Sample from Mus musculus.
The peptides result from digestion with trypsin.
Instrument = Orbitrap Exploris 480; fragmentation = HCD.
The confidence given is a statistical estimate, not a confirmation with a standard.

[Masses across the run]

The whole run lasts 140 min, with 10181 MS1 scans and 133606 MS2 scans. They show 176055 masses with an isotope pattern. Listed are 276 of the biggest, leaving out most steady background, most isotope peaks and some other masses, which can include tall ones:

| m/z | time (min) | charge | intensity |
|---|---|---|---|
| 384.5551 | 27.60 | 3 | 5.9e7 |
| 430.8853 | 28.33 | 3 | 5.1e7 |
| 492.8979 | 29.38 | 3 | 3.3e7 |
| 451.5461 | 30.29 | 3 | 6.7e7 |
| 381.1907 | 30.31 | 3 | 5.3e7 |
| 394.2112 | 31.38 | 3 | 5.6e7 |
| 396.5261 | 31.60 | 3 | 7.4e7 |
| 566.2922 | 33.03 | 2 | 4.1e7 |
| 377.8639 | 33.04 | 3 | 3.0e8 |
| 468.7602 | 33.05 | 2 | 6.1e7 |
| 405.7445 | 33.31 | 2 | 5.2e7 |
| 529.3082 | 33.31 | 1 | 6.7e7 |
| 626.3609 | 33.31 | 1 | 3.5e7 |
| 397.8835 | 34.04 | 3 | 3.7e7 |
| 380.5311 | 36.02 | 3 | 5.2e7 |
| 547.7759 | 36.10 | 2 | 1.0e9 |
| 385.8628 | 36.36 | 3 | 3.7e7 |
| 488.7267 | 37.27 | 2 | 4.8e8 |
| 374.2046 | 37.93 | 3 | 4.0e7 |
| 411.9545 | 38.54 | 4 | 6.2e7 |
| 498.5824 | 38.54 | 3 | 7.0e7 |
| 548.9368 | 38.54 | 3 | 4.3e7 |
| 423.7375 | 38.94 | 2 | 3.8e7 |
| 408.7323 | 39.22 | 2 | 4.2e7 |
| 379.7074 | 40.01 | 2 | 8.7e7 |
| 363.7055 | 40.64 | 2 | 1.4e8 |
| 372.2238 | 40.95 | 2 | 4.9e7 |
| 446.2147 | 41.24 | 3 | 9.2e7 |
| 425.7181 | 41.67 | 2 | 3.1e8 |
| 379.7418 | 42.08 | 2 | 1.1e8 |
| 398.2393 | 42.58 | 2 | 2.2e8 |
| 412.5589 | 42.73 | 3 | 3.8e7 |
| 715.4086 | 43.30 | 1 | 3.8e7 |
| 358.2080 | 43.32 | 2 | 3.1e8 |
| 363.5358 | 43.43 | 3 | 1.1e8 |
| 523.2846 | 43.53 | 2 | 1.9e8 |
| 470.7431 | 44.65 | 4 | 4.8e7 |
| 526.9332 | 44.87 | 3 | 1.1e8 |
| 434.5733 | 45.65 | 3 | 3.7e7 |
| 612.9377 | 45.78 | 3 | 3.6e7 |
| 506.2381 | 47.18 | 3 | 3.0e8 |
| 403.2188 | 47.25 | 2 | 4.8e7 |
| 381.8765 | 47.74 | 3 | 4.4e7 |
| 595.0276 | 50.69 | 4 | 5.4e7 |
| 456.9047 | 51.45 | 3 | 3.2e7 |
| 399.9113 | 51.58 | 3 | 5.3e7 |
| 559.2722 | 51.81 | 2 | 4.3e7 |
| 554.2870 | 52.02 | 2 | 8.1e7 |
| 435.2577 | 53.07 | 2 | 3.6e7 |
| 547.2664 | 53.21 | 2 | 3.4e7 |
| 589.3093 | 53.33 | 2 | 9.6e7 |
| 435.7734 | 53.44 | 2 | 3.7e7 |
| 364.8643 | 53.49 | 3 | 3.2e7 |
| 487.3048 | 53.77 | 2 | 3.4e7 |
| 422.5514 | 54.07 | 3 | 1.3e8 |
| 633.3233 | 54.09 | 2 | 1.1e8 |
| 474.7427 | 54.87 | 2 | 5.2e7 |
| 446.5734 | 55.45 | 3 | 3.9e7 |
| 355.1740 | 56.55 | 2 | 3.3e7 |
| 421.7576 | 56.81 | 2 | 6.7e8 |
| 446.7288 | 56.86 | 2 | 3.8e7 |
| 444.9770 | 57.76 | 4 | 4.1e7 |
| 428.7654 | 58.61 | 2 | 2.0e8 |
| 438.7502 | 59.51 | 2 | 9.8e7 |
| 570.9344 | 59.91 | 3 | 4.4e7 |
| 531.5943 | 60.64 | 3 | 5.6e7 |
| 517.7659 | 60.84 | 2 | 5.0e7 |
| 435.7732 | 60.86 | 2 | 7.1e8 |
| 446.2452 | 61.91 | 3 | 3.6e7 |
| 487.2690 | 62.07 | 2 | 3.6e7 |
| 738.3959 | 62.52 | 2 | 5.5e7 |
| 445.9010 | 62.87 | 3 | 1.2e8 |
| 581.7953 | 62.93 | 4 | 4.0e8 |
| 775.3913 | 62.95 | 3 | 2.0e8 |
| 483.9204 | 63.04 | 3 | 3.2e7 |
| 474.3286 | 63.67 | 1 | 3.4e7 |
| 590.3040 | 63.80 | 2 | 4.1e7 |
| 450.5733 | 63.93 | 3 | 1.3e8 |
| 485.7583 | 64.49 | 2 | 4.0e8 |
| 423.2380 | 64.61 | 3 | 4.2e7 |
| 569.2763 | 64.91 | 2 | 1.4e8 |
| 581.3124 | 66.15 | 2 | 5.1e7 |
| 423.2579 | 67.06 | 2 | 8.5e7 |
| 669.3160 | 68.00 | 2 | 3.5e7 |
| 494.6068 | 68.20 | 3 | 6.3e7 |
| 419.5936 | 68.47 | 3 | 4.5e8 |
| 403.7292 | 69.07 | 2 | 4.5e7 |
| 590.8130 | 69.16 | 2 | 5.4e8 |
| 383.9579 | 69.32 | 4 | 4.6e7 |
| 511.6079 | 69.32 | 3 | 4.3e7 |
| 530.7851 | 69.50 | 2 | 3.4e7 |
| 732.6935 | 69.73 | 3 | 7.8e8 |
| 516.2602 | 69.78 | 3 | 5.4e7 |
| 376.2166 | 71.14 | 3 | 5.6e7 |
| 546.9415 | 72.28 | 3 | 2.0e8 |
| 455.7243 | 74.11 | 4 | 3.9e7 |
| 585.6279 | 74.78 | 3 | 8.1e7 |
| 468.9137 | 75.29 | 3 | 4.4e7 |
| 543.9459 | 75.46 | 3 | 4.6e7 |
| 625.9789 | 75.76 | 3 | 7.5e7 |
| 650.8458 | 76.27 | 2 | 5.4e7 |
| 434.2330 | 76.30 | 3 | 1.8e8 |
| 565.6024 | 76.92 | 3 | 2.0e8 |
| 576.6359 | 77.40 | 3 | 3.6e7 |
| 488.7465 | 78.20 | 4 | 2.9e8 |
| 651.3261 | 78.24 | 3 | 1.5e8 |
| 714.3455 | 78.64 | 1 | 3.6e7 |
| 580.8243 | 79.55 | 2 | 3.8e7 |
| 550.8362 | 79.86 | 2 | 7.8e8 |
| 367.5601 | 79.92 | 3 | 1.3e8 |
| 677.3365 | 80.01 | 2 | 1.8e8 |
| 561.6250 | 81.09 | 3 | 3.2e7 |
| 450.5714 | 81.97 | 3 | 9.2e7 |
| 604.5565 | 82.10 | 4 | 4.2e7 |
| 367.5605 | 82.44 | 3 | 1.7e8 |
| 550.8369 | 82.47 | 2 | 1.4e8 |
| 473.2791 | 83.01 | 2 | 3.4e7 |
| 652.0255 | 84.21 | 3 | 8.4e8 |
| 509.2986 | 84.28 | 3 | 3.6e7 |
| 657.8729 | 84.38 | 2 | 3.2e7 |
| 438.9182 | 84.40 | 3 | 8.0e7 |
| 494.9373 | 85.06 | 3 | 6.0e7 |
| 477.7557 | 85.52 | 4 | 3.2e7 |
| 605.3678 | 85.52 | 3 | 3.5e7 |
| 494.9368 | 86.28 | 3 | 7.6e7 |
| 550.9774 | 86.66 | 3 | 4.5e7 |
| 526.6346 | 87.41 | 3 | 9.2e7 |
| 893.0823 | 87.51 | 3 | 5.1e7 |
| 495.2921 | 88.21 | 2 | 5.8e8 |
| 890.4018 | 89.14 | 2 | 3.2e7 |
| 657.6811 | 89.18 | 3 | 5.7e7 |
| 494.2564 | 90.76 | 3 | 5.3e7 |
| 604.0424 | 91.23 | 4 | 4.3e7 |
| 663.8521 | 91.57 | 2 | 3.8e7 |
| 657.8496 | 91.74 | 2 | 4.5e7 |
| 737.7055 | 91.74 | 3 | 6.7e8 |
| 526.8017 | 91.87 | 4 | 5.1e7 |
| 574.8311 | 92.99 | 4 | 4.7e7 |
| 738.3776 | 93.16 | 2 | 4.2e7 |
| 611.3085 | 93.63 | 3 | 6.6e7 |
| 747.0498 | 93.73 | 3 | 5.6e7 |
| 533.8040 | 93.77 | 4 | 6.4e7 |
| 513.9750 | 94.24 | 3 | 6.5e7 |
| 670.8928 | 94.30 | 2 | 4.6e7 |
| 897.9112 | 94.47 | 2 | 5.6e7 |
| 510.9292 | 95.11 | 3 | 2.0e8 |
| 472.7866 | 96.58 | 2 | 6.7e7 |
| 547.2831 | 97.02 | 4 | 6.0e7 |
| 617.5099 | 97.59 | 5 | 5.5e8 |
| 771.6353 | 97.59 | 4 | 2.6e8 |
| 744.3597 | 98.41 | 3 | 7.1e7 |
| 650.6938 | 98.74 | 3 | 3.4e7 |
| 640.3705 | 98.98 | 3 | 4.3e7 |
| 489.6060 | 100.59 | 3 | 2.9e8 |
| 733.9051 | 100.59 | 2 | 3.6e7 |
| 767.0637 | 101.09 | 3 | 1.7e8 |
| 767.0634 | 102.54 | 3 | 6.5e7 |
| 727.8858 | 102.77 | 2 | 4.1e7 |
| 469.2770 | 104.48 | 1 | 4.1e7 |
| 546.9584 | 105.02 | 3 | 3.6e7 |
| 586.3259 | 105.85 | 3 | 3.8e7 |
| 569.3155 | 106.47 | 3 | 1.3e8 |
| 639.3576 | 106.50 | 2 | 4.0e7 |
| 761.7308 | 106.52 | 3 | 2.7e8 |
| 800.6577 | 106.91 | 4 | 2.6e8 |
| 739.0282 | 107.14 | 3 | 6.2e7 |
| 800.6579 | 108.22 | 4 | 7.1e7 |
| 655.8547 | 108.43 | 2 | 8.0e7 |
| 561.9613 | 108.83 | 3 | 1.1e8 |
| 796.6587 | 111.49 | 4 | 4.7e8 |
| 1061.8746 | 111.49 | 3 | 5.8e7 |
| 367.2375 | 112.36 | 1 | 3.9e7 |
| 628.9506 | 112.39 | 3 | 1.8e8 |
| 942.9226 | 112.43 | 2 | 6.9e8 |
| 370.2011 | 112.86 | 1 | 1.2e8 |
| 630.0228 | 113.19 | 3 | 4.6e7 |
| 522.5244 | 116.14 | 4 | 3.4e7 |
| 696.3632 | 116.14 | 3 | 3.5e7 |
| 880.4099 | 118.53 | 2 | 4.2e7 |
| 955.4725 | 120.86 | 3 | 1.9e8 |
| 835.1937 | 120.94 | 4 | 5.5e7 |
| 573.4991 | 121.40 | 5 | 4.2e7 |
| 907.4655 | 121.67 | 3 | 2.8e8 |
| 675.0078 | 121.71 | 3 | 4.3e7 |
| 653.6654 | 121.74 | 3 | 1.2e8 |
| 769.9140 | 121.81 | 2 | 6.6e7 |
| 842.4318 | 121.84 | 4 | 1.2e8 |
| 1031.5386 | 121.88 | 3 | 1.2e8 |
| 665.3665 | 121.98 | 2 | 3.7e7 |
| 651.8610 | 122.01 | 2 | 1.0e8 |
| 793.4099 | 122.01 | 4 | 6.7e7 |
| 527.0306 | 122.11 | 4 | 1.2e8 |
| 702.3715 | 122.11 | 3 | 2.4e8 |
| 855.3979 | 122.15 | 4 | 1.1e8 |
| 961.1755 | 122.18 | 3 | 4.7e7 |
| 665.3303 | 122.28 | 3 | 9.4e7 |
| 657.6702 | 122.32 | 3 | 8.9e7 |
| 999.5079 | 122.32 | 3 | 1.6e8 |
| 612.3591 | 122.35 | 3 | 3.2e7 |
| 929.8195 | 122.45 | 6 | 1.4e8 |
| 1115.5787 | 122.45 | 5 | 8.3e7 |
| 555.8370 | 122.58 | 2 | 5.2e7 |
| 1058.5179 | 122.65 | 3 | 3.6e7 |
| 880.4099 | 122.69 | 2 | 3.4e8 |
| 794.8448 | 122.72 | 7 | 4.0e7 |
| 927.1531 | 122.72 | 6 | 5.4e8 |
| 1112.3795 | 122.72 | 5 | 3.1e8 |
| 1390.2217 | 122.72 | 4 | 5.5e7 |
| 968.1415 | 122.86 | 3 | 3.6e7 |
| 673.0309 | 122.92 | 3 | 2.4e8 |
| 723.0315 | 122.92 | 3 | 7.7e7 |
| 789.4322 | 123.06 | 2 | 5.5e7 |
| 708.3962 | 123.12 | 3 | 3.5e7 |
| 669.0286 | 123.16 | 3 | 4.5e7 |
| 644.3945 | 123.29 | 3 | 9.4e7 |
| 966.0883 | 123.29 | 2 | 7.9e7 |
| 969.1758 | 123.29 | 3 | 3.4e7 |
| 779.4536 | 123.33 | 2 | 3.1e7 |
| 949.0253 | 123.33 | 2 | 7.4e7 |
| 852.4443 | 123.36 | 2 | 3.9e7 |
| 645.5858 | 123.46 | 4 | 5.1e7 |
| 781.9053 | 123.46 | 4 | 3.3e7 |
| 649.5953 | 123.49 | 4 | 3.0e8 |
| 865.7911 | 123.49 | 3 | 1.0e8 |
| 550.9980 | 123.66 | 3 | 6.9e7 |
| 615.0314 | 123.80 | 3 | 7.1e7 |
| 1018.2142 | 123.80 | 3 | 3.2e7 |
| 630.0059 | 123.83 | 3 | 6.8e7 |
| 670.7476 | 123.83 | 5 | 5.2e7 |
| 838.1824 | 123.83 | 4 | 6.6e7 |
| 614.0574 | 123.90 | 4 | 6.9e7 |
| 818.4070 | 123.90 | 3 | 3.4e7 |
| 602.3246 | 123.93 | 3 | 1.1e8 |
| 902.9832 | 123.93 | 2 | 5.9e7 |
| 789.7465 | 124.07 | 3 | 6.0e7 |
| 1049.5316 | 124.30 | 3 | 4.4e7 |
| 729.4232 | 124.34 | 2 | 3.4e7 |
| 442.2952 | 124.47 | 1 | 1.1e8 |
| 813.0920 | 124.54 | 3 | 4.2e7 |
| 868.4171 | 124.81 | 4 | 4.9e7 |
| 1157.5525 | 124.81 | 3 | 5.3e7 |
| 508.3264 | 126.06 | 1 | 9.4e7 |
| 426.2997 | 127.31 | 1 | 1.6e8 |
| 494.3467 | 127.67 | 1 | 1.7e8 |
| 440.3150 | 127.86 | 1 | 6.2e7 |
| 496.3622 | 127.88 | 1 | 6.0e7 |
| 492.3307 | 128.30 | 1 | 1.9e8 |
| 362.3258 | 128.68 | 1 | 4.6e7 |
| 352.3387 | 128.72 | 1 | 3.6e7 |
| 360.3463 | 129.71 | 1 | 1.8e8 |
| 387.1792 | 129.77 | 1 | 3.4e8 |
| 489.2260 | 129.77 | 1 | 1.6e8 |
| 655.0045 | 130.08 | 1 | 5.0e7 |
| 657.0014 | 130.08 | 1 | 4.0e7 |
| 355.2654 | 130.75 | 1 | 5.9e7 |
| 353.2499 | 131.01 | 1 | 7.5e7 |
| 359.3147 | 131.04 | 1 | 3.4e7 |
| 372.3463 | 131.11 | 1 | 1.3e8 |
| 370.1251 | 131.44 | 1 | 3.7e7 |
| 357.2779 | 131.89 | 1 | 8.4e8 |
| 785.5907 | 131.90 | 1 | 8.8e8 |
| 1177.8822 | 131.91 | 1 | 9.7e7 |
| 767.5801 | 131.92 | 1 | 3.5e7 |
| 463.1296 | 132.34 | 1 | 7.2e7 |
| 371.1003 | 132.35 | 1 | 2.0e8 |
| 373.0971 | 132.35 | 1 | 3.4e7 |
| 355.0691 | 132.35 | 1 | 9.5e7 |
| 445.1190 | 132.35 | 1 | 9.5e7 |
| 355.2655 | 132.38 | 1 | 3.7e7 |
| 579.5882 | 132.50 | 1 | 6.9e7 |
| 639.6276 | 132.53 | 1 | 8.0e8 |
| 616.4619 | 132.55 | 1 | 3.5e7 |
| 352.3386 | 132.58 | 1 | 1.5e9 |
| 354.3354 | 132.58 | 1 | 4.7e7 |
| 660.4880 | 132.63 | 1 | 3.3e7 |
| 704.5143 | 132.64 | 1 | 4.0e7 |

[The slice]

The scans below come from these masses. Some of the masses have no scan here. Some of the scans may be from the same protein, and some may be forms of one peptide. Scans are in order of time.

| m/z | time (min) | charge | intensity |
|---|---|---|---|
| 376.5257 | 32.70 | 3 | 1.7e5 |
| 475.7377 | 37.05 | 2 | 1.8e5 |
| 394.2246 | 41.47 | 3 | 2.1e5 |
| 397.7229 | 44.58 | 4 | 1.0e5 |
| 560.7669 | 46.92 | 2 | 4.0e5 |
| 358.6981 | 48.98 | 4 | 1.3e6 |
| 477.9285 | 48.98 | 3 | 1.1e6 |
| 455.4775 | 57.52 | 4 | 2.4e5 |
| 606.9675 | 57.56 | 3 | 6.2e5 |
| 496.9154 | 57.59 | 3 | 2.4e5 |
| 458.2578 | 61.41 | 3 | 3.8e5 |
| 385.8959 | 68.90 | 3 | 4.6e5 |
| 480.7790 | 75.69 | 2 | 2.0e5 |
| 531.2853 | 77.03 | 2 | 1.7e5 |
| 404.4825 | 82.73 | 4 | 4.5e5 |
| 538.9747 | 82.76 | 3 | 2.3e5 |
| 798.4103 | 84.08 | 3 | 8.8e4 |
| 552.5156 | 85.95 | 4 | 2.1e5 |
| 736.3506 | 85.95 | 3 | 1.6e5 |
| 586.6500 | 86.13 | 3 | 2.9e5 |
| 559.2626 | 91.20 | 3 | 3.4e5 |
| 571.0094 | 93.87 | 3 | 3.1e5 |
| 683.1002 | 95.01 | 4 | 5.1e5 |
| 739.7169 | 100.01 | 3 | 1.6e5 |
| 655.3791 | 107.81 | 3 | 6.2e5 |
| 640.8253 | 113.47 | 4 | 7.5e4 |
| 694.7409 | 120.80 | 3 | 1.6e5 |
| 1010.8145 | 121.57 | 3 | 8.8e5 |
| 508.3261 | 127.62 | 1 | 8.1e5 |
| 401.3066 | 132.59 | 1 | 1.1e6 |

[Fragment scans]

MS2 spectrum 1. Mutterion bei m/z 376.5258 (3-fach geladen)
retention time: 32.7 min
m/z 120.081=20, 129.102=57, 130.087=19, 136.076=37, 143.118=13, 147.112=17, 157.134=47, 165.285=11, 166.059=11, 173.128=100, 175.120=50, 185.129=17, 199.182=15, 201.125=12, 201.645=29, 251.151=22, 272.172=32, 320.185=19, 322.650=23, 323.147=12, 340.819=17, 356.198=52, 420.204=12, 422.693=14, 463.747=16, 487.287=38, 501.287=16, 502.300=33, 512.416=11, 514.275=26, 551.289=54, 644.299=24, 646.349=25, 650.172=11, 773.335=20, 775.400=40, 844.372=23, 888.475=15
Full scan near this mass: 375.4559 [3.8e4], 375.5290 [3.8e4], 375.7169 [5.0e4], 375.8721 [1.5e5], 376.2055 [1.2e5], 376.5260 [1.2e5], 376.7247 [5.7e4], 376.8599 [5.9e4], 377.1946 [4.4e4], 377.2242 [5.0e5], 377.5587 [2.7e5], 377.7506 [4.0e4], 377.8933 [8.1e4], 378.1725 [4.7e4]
Labelled peaks:
175.120 y1
420.204 y3
644.299 y5
322.650 y5++
773.335 y6
844.372 y7
422.693 y7++
185.129 b2
157.134 a2
Peptide call: ALVAESHNMR
Estimated confidence: secure, 99%
Lower-ranked matches: none in contention
Protein: RNA polymerase-associated protein RTF1 homolog (Rtf1, A2AQ19)

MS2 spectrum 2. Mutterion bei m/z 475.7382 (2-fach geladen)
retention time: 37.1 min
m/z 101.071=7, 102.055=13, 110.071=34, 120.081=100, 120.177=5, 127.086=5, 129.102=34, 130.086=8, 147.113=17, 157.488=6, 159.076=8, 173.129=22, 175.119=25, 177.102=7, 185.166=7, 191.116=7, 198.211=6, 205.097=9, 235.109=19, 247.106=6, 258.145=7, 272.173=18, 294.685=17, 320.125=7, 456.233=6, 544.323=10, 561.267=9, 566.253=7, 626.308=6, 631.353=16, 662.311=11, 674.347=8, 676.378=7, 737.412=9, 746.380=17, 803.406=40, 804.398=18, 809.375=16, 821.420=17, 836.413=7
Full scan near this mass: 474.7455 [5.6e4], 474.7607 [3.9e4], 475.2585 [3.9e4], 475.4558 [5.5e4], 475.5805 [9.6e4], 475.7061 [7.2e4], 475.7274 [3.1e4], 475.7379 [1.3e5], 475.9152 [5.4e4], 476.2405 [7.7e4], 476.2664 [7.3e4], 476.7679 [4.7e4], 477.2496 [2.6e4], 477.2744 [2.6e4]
Labelled peaks:
175.119 y1
544.323 y4
631.353 y5
746.380 y6
803.406 y7
205.097 b2
320.125 b3
177.102 a2
101.071 imm. Q
120.081 imm. F
Peptide call: FGDSQQLR
Estimated confidence: secure, 99%
Lower-ranked matches: none in contention
Protein: Microtubule-actin cross-linking factor 1, isoforms 1/2/3/4 (Macf1, Q9QXZ0) (or a close relative)

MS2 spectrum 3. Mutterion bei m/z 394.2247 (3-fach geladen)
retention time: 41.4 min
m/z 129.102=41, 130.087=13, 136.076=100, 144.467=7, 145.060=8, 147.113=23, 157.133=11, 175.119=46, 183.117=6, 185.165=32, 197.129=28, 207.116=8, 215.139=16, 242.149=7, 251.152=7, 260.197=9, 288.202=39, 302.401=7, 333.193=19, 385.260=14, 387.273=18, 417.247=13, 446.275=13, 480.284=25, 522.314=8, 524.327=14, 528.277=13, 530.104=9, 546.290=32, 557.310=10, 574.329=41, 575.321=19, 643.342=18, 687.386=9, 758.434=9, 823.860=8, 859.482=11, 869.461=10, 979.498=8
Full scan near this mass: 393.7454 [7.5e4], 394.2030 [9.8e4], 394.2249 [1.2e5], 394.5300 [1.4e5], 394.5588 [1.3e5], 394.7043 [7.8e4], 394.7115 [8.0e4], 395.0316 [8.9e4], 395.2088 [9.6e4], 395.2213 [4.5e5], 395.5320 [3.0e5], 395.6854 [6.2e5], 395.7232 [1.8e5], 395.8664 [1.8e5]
Labelled peaks:
175.119 y1
288.202 y2
387.273 y3
524.327 y4
687.386 y5
758.434 y6
859.482 y7
979.498 y8-NH3
157.133 a2
136.076 imm. Y
Peptide call: ALHTAYHVLR
Estimated confidence: secure, 99%
Lower-ranked matches: none in contention
Protein: DENN domain-containing protein 4B (Dennd4b, Q3U1Y4)

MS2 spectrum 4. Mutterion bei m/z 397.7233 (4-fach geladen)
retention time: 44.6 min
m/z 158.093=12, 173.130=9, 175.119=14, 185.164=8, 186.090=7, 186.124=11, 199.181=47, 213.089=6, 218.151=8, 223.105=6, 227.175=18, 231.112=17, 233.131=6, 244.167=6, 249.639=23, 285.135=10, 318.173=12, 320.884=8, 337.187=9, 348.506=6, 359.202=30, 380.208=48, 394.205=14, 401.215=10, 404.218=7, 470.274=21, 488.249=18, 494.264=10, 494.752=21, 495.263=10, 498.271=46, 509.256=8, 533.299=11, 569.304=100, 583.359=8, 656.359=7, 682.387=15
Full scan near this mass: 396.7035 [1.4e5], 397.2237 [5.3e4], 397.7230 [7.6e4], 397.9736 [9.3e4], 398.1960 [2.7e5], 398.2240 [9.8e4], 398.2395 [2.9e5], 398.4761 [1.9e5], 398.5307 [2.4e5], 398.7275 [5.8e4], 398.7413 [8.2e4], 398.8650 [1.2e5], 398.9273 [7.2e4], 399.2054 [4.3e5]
Labelled peaks:
175.119 y1
318.173 y5++
470.274 b4
583.359 b5
158.093 y1-NH3
494.264 y8-H2O++
494.752 y8-NH3++
Peptide call: RLAEIQELHHSVR
Estimated confidence: probable, 90%
Lower-ranked matches: none in contention
Protein: Coiled-coil domain-containing protein 22 (Ccdc22, Q9JIG7)

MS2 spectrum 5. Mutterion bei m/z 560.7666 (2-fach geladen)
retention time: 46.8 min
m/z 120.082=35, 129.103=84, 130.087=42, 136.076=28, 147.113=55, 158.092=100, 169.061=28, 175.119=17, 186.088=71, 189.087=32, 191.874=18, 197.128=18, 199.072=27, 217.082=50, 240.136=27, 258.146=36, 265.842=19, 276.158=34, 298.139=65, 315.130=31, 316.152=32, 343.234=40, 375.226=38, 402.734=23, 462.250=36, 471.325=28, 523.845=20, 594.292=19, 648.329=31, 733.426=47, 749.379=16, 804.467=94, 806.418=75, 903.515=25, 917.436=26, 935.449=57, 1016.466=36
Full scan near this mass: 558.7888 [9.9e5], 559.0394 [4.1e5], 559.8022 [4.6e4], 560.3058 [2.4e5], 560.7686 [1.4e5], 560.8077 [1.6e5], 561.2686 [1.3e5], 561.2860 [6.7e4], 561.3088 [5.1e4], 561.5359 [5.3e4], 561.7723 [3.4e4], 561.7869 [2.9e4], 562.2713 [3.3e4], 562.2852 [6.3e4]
Labelled peaks:
147.113 y1
276.158 y2
375.226 y3
462.250 y4
648.329 y5
749.379 y6
806.418 y7
935.449 y8
186.088 b2
315.130 b3
129.103 y1-H2O
130.087 y1-NH3
258.146 y2-H2O
316.152 y5-NH3++
917.436 y8-H2O
169.061 b2-NH3
158.092 a2
Peptide call: NAEGTWSVEK
Estimated confidence: secure, 99%
Lower-ranked matches: none in contention
Protein: Methanethiol oxidase (Selenbp1, P17563)

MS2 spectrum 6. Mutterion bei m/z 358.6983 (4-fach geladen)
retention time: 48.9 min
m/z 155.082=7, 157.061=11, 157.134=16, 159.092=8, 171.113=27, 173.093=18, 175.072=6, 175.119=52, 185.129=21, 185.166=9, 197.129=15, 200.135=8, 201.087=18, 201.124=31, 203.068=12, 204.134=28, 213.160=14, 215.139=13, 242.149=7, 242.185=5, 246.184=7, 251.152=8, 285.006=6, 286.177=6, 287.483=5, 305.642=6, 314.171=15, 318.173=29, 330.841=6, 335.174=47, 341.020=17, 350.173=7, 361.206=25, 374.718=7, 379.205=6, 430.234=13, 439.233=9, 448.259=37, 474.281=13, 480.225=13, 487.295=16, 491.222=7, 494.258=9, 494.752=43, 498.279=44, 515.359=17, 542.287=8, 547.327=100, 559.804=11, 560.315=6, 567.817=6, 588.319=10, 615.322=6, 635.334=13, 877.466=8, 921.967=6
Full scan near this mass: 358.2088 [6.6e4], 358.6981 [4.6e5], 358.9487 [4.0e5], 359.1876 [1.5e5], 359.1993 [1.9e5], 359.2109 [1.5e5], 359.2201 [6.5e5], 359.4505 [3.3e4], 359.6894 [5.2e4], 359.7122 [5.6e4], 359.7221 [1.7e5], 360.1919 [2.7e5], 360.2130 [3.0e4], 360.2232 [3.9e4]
Compared with scan 4, this peptide measures about 156.10 Da lighter. Recurring here: that scan's y1 and y5++. Moved by the same mass: scan 4's b4 to 314.171 (b3 here).
Labelled peaks:
175.119 y1
498.279 y4
635.334 y5
318.173 y5++
374.718 y6++
877.466 y7
439.233 y7++
559.804 y9++
185.129 b2
314.171 b3
430.234 y7-H2O++
494.258 y8-H2O++
494.752 y8-NH3++
615.322 y10-H2O++
157.134 a2
286.177 a3
Peptide call: LAEIQELHHSVR
Estimated confidence: secure, 99%
Lower-ranked matches: none in contention
Protein: Coiled-coil domain-containing protein 22 (Ccdc22, Q9JIG7)

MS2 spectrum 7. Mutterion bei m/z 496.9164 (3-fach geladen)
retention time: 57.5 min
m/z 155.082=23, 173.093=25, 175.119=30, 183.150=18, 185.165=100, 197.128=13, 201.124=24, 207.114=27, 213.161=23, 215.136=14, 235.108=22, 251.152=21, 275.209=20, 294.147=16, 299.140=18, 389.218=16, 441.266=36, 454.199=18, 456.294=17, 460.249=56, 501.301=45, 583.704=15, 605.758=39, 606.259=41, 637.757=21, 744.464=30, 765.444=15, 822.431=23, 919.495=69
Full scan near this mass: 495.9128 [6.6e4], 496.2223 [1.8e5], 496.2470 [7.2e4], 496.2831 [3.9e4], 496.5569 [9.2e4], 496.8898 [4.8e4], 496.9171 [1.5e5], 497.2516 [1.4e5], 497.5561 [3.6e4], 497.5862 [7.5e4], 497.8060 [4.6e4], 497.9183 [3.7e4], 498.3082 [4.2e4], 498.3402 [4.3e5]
Labelled peaks:
275.209 y2
501.301 y4
251.152 y4++
822.431 y7
919.495 y8
460.249 y8++
173.093 b2
155.082 b2-H2O
Peptide call: ATAYYPSSFPEKK
Estimated confidence: probable, 90%
Lower-ranked matches: none in contention
Protein: Transmembrane protein 119 (Tmem119, Q8R138)

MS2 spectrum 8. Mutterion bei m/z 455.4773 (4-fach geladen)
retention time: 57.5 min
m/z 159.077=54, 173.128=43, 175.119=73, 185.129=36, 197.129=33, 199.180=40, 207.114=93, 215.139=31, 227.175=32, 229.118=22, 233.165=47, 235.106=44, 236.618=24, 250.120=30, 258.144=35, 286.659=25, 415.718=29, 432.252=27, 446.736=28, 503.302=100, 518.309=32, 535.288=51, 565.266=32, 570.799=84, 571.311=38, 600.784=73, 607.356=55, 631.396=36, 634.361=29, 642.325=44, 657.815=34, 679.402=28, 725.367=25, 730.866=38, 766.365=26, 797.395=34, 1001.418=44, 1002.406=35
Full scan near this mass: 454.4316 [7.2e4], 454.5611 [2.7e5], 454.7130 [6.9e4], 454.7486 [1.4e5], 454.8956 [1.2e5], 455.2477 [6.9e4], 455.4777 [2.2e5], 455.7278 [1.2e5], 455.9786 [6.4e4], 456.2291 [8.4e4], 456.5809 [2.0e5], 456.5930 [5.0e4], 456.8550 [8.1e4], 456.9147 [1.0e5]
Labelled peaks:
207.114 y3++
642.325 y6
1001.418 y9
565.266 y10++
600.784 y11++
730.866 y13++
159.077 b2
258.144 y2-H2O
Peptide call: GTLSFIAKDDEGATHEK
Estimated confidence: probable, 90%
Lower-ranked matches: none in contention
Protein: AP-3 complex subunit delta-1 (Ap3d1, O54774)

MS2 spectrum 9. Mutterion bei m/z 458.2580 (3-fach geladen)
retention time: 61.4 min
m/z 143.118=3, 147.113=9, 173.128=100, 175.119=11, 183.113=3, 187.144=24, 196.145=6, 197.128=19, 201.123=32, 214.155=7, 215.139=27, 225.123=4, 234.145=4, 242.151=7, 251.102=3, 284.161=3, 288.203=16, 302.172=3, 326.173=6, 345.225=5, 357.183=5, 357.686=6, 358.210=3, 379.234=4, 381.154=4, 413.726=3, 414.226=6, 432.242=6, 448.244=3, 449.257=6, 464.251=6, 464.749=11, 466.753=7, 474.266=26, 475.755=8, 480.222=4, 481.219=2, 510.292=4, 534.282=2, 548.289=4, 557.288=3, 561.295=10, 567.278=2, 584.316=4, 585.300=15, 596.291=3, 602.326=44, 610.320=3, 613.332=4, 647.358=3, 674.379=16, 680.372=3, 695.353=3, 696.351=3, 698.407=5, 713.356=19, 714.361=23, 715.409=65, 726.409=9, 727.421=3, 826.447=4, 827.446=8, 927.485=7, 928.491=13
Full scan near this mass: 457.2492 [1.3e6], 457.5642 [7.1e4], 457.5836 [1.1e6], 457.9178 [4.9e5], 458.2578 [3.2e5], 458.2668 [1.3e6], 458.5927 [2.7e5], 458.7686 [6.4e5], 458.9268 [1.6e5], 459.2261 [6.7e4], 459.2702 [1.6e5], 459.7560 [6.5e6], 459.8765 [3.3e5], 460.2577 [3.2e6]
Labelled peaks:
147.113 y1
510.292 y4
647.358 y5
613.332 b5
726.409 b6
432.242 b7++
475.755 b8++
557.288 b9++
466.753 b8-H2O++
548.289 b9-H2O++
201.123 a2
Peptide call: IDREVLHSYLK
Estimated confidence: probable, 90%
Lower-ranked matches: none in contention
Protein: Mitochondrial-processing peptidase subunit alpha (Pmpca, Q9DC61)
Probable co-eluting peptide: EITVTLGAHDVSK [z=3] - y2 234.145, y5 585.300, y7 713.356, y8 826.447, y9 927.485

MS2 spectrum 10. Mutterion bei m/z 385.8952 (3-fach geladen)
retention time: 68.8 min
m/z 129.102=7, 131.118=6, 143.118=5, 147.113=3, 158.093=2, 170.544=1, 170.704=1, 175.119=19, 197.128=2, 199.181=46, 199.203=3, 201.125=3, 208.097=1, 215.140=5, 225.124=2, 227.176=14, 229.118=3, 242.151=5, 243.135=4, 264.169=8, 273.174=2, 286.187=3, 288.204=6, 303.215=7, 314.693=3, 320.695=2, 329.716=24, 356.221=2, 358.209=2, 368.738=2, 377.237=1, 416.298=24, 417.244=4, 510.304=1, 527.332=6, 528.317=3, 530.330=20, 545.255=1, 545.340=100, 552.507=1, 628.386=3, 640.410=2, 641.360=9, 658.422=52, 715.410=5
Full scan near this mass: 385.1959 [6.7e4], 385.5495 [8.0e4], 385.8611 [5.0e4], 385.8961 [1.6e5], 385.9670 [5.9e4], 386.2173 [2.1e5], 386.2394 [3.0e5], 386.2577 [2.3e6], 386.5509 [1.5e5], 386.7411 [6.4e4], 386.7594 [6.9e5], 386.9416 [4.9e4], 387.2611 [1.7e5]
Labelled peaks:
175.119 y1
303.215 y2
416.298 y3
314.693 y5++
715.410 y6
358.209 y6++
229.118 b2
158.093 y1-NH3
286.187 y2-NH3
201.125 a2
Peptide call: LDLVSPDLKR
Estimated confidence: probable, 90%
Lower-ranked matches: none in contention
Protein: Microtubule-actin cross-linking factor 1, isoforms 1/2/3/4 (Macf1, Q9QXZ0)

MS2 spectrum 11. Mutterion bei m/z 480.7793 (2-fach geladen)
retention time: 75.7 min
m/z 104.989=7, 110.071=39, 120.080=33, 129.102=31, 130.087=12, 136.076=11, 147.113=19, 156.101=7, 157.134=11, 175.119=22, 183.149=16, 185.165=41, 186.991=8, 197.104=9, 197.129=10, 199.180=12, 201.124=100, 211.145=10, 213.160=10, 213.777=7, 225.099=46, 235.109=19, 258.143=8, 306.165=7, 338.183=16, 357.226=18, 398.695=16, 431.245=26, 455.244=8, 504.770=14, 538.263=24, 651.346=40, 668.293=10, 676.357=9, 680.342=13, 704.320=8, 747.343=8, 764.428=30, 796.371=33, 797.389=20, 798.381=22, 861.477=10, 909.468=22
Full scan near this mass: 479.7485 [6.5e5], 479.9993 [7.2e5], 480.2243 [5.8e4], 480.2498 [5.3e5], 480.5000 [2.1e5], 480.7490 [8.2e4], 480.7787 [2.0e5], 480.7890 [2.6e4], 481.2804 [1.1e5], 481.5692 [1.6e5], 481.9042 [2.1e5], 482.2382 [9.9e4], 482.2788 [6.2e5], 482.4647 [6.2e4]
Labelled peaks:
175.119 y1
338.183 y2
538.263 y4
651.346 y5
764.428 y6
861.477 y7
431.245 y7++
197.129 b2
136.076 imm. Y
Peptide call: VPLLAEYR
Estimated confidence: secure, 99%
Lower-ranked matches: none in contention
Protein: Coiled-coil domain-containing protein 22 (Ccdc22, Q9JIG7)

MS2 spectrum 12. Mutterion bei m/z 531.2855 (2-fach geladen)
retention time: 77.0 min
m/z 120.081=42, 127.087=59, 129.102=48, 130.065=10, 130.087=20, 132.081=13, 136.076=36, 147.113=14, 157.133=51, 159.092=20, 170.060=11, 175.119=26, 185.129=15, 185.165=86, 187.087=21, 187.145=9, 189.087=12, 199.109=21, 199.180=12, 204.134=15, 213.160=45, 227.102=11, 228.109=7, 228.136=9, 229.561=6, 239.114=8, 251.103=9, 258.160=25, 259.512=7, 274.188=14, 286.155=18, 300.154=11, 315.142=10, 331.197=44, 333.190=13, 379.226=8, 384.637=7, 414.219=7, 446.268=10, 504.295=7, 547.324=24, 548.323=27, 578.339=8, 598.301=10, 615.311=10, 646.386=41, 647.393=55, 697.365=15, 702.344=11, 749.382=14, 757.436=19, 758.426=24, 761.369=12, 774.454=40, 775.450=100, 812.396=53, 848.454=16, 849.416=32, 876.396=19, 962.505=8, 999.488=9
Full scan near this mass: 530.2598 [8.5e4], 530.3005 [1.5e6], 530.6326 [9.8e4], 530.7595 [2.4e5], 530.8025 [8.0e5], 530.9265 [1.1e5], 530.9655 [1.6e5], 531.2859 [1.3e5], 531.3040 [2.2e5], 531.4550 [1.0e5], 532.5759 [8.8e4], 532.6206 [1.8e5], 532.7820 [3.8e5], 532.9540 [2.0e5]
Labelled peaks:
175.119 y1
274.188 y2
615.311 y5
702.344 y6
849.416 y7
962.505 y8
213.160 b2
185.165 a2
120.081 imm. F
Peptide call: VLFSPEDVR
Estimated confidence: secure, 99%
Lower-ranked matches: none in contention
Protein: Protein mono-ADP-ribosyltransferase PARP14 (Parp14, Q2EMV9)

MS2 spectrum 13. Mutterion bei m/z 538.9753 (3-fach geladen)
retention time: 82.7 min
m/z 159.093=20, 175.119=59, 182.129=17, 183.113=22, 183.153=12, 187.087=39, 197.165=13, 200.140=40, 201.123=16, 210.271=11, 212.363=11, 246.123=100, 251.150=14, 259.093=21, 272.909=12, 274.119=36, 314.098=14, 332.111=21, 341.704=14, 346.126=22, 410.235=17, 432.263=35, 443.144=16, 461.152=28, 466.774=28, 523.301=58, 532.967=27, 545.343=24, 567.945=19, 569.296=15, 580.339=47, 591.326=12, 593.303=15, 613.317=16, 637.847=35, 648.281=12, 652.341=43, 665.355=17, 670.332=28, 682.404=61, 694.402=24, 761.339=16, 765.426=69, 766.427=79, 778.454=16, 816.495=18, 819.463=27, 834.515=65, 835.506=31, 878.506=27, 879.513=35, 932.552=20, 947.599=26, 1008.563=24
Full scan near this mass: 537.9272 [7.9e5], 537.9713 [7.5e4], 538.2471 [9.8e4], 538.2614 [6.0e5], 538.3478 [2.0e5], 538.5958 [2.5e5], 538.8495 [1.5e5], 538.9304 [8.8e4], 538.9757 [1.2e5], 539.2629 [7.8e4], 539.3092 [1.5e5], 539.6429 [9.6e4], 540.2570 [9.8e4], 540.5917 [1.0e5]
Labelled peaks:
175.119 y1
432.263 y4
545.343 y5
682.404 y6
341.704 y6++
819.463 y7
410.235 y7++
932.552 y8
466.774 y8++
580.339 y11++
637.847 y12++
694.402 y13++
665.355 b7-H2O
778.454 b8-H2O
200.140 a2
532.967 precursor-H2O+++
Peptide call: QVLDGGIIHHISGLR
Estimated confidence: secure, 99%
Lower-ranked matches: none in contention
Protein: Microtubule-actin cross-linking factor 1, isoforms 1/2/3/4 (Macf1, Q9QXZ0)

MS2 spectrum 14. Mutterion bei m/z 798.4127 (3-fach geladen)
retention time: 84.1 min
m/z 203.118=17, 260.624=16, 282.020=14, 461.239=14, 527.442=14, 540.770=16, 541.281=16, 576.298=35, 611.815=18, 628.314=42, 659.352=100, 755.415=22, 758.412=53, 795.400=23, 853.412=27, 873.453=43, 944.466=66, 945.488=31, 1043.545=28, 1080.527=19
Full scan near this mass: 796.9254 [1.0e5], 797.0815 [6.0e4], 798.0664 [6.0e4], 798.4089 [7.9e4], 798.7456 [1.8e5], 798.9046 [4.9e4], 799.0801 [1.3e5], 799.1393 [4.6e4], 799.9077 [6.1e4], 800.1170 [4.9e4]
Labelled peaks:
659.352 y6
758.412 y7
873.453 y8
944.466 y9
1043.545 y10
628.314 b5
853.412 b7
1080.527 b9
540.770 b9++
576.298 b10++
611.815 b11++
Peptide call: TFHLEPQVQAAQVADVPATSQR
Estimated confidence: probable, 90%
Lower-ranked matches: none in contention
Protein: Coiled-coil domain-containing protein 22 (Ccdc22, Q9JIG7)

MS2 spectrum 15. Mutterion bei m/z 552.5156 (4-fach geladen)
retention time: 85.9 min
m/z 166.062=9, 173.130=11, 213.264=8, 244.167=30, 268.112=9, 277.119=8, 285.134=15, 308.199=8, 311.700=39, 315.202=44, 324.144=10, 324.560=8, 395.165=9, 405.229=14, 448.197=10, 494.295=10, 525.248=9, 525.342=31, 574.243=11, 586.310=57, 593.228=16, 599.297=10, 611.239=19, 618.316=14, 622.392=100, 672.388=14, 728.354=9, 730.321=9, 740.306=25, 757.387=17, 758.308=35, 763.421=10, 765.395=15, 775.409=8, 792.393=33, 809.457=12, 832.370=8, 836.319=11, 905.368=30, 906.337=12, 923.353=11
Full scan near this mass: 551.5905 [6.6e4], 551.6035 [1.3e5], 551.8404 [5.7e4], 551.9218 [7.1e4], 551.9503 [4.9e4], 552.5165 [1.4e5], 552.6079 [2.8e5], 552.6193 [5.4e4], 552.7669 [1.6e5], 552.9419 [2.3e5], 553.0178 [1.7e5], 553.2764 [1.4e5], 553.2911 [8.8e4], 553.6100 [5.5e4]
Labelled peaks:
244.167 y2
672.388 y6
809.457 y7
405.229 y7++
586.310 y11++
285.134 b2
448.197 b3
836.319 b7
923.353 b8
574.243 b5-H2O
Peptide call: FHYGSEDSLGGFTHVEISPK
Estimated confidence: probable, 90%
Lower-ranked matches: none in contention
Protein: Tartrate-resistant acid phosphatase type 5 (Acp5, Q05117)

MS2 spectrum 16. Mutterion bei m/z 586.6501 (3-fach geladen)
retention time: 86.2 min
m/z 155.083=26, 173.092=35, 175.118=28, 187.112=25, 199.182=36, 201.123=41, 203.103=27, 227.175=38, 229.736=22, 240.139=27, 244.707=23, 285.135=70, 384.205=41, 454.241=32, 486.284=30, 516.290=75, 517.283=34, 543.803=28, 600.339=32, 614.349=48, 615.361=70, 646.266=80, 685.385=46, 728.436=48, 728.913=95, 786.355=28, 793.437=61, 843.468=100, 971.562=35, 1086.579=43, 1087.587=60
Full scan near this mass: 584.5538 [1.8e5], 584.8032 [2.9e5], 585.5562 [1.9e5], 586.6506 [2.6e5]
Labelled peaks:
175.118 y1
516.290 y4
615.361 y5
728.436 y6
843.468 y7
971.562 y8
486.284 y8++
1086.579 y9
543.803 y9++
600.339 y10++
685.385 y12++
728.913 y13++
793.437 y14++
173.092 b2
155.083 b2-H2O
199.182 int. IL-CO
227.175 int. IL
Peptide call: ATESGILDKDLVNNLR
Estimated confidence: secure, 99%
Lower-ranked matches: none in contention
Protein: Microtubule-actin cross-linking factor 1, isoforms 1/2/3/4 (Macf1, Q9QXZ0)

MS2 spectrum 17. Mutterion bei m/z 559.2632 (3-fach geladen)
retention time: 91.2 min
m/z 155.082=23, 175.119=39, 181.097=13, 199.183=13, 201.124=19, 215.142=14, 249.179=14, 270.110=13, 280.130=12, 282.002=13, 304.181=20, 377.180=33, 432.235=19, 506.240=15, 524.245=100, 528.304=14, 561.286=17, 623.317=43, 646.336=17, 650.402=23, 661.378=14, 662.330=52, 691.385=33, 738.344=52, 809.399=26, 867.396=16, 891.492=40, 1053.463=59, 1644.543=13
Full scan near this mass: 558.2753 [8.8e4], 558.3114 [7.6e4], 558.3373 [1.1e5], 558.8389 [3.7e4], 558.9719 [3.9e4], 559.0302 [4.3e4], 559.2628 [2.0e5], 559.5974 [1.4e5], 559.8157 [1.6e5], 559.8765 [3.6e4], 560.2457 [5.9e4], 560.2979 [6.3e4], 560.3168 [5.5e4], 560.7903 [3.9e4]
Labelled peaks:
175.119 y1
377.180 y3
524.245 y4
623.317 y5
738.344 y6
867.396 y7
304.181 b2
432.235 b3
561.286 b4
662.330 b5
809.399 b6
1053.463 b8
506.240 y4-H2O
Peptide call: RFQETFEDVFSDR
Estimated confidence: secure, 99%
Lower-ranked matches: none in contention
Protein: Tartrate-resistant acid phosphatase type 5 (Acp5, Q05117)

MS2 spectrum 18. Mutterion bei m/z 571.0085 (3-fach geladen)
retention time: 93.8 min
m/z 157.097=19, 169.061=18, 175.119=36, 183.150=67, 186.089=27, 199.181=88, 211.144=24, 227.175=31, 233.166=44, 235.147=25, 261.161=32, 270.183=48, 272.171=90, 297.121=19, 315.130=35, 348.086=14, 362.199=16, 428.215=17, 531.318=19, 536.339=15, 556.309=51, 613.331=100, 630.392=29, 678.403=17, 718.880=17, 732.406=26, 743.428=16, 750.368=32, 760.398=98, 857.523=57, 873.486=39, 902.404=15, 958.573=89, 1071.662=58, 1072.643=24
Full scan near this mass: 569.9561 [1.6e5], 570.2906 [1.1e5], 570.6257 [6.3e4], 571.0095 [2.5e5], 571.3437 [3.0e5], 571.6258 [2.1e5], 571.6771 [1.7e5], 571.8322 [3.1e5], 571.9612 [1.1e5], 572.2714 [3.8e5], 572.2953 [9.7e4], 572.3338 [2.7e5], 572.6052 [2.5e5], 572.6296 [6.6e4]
Labelled peaks:
175.119 y1
531.318 y4
630.392 y5
857.523 y8
958.573 y9
1071.662 y10
536.339 y10++
678.403 y13++
227.175 b2
199.181 a2
270.183 int. GIV
297.121 int. EGQ-H2O
315.130 int. EGQ
428.215 int. LEGQ
Peptide call: ILEGQVITGGIVDLKR
Estimated confidence: secure, 99%
Lower-ranked matches: none in contention
Protein: Microtubule-actin cross-linking factor 1, isoforms 1/2/3/4 (Macf1, Q9QXZ0)

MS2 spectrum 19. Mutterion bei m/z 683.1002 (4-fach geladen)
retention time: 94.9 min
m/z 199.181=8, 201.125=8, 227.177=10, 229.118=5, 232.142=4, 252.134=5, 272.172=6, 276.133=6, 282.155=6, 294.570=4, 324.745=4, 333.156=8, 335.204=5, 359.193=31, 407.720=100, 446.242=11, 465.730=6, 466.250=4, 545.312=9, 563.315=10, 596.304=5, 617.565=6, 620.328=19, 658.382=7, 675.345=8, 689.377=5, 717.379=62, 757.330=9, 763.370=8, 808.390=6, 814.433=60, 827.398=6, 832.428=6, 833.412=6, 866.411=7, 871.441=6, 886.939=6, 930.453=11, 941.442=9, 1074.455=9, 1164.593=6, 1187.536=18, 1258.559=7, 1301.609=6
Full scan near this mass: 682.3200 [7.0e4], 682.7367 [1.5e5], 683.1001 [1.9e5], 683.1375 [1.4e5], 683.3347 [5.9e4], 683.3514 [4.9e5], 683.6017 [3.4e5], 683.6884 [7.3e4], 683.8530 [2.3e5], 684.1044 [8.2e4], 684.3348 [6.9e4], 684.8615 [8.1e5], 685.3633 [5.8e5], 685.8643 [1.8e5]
Labelled peaks:
272.172 y2
466.250 y4
563.315 y5
282.155 y5++
620.328 y6
717.379 y7
359.193 y7++
814.433 y8
407.720 y8++
446.242 b4
545.312 b5
658.382 b6
866.411 b16++
201.125 int. LD-CO
229.118 int. LD
252.134 int. PPG
276.133 int. FQ
333.156 int. GFQ
Peptide call: LGFQVLDTTPYSHSANLAPPGPGHPR
Estimated confidence: probable, 90%
Lower-ranked matches: none in contention
Protein: DENN domain-containing protein 4B (Dennd4b, Q3U1Y4)

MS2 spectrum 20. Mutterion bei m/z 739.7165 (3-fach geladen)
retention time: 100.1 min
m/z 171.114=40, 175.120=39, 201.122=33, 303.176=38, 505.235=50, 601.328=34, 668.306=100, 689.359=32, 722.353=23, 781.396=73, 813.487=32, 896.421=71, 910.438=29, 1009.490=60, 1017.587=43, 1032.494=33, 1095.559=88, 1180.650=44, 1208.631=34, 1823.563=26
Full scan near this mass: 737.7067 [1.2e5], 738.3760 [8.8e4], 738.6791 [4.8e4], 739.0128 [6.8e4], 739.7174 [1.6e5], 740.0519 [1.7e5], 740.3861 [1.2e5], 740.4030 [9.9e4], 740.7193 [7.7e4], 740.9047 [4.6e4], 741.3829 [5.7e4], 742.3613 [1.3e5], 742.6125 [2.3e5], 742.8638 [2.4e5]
Labelled peaks:
175.120 y1
303.176 y2
505.235 y4
668.306 y5
896.421 y7
1009.490 y8
781.396 b7
1095.559 b11
1208.631 b12
1180.650 a12
171.114 int. GI
201.122 int. LS
Peptide call: IIASHQMLSGGIIDIYSDQR
Estimated confidence: probable, 90%
Lower-ranked matches: none in contention
Protein: Microtubule-actin cross-linking factor 1, isoforms 1/2/3/4 (Macf1, Q9QXZ0)

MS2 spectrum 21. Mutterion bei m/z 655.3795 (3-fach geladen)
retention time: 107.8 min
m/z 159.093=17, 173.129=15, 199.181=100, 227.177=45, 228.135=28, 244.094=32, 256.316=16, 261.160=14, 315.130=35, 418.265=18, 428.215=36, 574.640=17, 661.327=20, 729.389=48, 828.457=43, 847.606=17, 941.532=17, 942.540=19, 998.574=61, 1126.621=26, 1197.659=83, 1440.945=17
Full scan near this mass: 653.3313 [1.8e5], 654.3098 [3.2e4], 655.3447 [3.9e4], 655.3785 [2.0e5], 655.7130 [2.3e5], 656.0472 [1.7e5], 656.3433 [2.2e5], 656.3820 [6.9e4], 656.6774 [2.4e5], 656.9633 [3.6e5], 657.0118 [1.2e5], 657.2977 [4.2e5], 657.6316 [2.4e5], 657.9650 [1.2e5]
Labelled peaks:
418.265 y4
729.389 y7
828.457 y8
941.532 y9
998.574 y10
1126.621 y11
1197.659 y12
227.177 b2
199.181 a2
228.135 int. LN
244.094 int. NE
315.130 int. NEA
428.215 int. LNEA
942.540 y9 iso1
Peptide call: LLLNEAIAQGLVSSHTAVK
Estimated confidence: probable, 90%
Lower-ranked matches: none in contention
Protein: Microtubule-actin cross-linking factor 1, isoforms 1/2/3/4 (Macf1, Q9QXZ0)

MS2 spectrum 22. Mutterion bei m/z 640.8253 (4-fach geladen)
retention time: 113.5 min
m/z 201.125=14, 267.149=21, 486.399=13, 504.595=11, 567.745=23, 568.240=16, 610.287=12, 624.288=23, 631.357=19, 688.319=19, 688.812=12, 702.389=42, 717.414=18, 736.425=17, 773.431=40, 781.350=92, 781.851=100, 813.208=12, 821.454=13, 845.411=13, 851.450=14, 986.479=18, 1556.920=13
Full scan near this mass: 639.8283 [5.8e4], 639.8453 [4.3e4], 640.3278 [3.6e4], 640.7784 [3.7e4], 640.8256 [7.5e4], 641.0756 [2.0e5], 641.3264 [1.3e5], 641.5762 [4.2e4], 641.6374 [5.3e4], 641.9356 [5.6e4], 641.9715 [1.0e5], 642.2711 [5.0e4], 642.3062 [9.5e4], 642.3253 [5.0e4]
Labelled peaks:
631.357 y5
702.389 y6
773.431 y7
567.745 b10++
624.288 b11++
688.319 b12++
781.350 b14++
781.851 b14++ iso1
Peptide call: HEEGLDTSHQLQADILAATQNLR
Estimated confidence: probable, 90%
Lower-ranked matches: none in contention
Protein: Transmembrane protein 119 (Tmem119, Q8R138)

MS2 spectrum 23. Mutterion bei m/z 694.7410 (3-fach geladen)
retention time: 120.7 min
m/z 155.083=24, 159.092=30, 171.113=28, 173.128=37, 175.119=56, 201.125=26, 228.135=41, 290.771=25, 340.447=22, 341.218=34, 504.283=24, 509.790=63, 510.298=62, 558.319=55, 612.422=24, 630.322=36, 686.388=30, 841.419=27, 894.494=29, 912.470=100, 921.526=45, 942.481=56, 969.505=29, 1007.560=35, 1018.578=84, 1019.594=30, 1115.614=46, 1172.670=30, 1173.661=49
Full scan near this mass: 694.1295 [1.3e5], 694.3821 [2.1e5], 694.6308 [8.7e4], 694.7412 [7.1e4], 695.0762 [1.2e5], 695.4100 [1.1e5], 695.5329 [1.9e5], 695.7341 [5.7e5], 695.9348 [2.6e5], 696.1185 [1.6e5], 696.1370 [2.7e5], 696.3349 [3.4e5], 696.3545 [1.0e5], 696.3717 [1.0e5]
Labelled peaks:
175.119 y1
921.526 y8
1018.578 y9
509.790 y9++
558.319 y10++
171.113 b2
228.135 b3
341.218 b4
155.083 int. GP
Peptide call: AVGLLLETLGPPPTGLHLQR
Estimated confidence: probable, 90%
Lower-ranked matches: none in contention
Protein: DENN domain-containing protein 4B (Dennd4b, Q3U1Y4)

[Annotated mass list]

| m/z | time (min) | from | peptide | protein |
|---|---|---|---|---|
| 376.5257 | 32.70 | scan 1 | ALVAESHNMR | Rtf1 |
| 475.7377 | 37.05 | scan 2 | FGDSQQLR | Macf1 (or a close relative) |
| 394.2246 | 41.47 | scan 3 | ALHTAYHVLR | Dennd4b |
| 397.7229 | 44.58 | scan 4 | RLAEIQELHHSVR | Ccdc22 |
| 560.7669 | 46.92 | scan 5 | NAEGTWSVEK | Selenbp1 |
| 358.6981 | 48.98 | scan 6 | LAEIQELHHSVR | Ccdc22 |
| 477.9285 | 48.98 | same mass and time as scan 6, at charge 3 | LAEIQELHHSVR | Ccdc22 |
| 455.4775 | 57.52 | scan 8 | GTLSFIAKDDEGATHEK | Ap3d1 |
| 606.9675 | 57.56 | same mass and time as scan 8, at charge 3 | GTLSFIAKDDEGATHEK | Ap3d1 |
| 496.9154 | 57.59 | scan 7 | ATAYYPSSFPEKK | Tmem119 |
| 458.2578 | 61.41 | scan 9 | IDREVLHSYLK | Pmpca |
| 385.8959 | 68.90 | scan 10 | LDLVSPDLKR | Macf1 |
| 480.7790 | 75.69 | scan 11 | VPLLAEYR | Ccdc22 |
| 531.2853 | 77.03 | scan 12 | VLFSPEDVR | Parp14 |
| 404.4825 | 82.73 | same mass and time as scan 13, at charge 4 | QVLDGGIIHHISGLR | Macf1 |
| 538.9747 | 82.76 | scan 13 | QVLDGGIIHHISGLR | Macf1 |
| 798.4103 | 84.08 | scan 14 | TFHLEPQVQAAQVADVPATSQR | Ccdc22 |
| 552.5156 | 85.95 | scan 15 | FHYGSEDSLGGFTHVEISPK | Acp5 |
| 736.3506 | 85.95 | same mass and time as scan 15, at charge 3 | FHYGSEDSLGGFTHVEISPK | Acp5 |
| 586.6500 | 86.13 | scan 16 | ATESGILDKDLVNNLR | Macf1 |
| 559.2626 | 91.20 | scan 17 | RFQETFEDVFSDR | Acp5 |
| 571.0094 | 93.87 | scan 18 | ILEGQVITGGIVDLKR | Macf1 |
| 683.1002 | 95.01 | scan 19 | LGFQVLDTTPYSHSANLAPPGPGHPR | Dennd4b |
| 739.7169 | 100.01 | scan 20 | IIASHQMLSGGIIDIYSDQR | Macf1 |
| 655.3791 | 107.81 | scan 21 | LLLNEAIAQGLVSSHTAVK | Macf1 |
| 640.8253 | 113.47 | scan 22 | HEEGLDTSHQLQADILAATQNLR | Tmem119 |
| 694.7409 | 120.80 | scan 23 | AVGLLLETLGPPPTGLHLQR | Dennd4b |
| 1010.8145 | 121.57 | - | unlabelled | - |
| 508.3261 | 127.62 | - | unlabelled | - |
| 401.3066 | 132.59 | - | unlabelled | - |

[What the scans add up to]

- Scans 2, 10, 13, 16, 18, 20 and 21: 7 peptides of Microtubule-actin cross-linking factor 1, isoforms 1/2/3/4 (Macf1, Q9QXZ0). These scans cover residues 1908-1923, 2296-2314, 2391-2406, 2491-2505, 2553-2562, 2710-2729 and 7117-7124 of its 7354 residues. 1 of the peptides could also come from a close relative.
- Scans 3, 19 and 23: 3 peptides of DENN domain-containing protein 4B (Dennd4b, Q3U1Y4). These scans cover residues 117-142, 792-801 and 1411-1430 of its 1499 residues.
- Scans 4, 6, 11 and 14: 4 peptides of Coiled-coil domain-containing protein 22 (Ccdc22, Q9JIG7). These scans cover residues 300-321, 426-433 and 449-461 of its 627 residues.
- Scans 7 and 22: 2 peptides of Transmembrane protein 119 (Tmem119, Q8R138). These scans cover residues 119-131 and 157-179 of its 280 residues.
- Scans 15 and 17: 2 peptides of Tartrate-resistant acid phosphatase type 5 (Acp5, Q05117). These scans cover residues 87-99 and 283-302 of its 327 residues.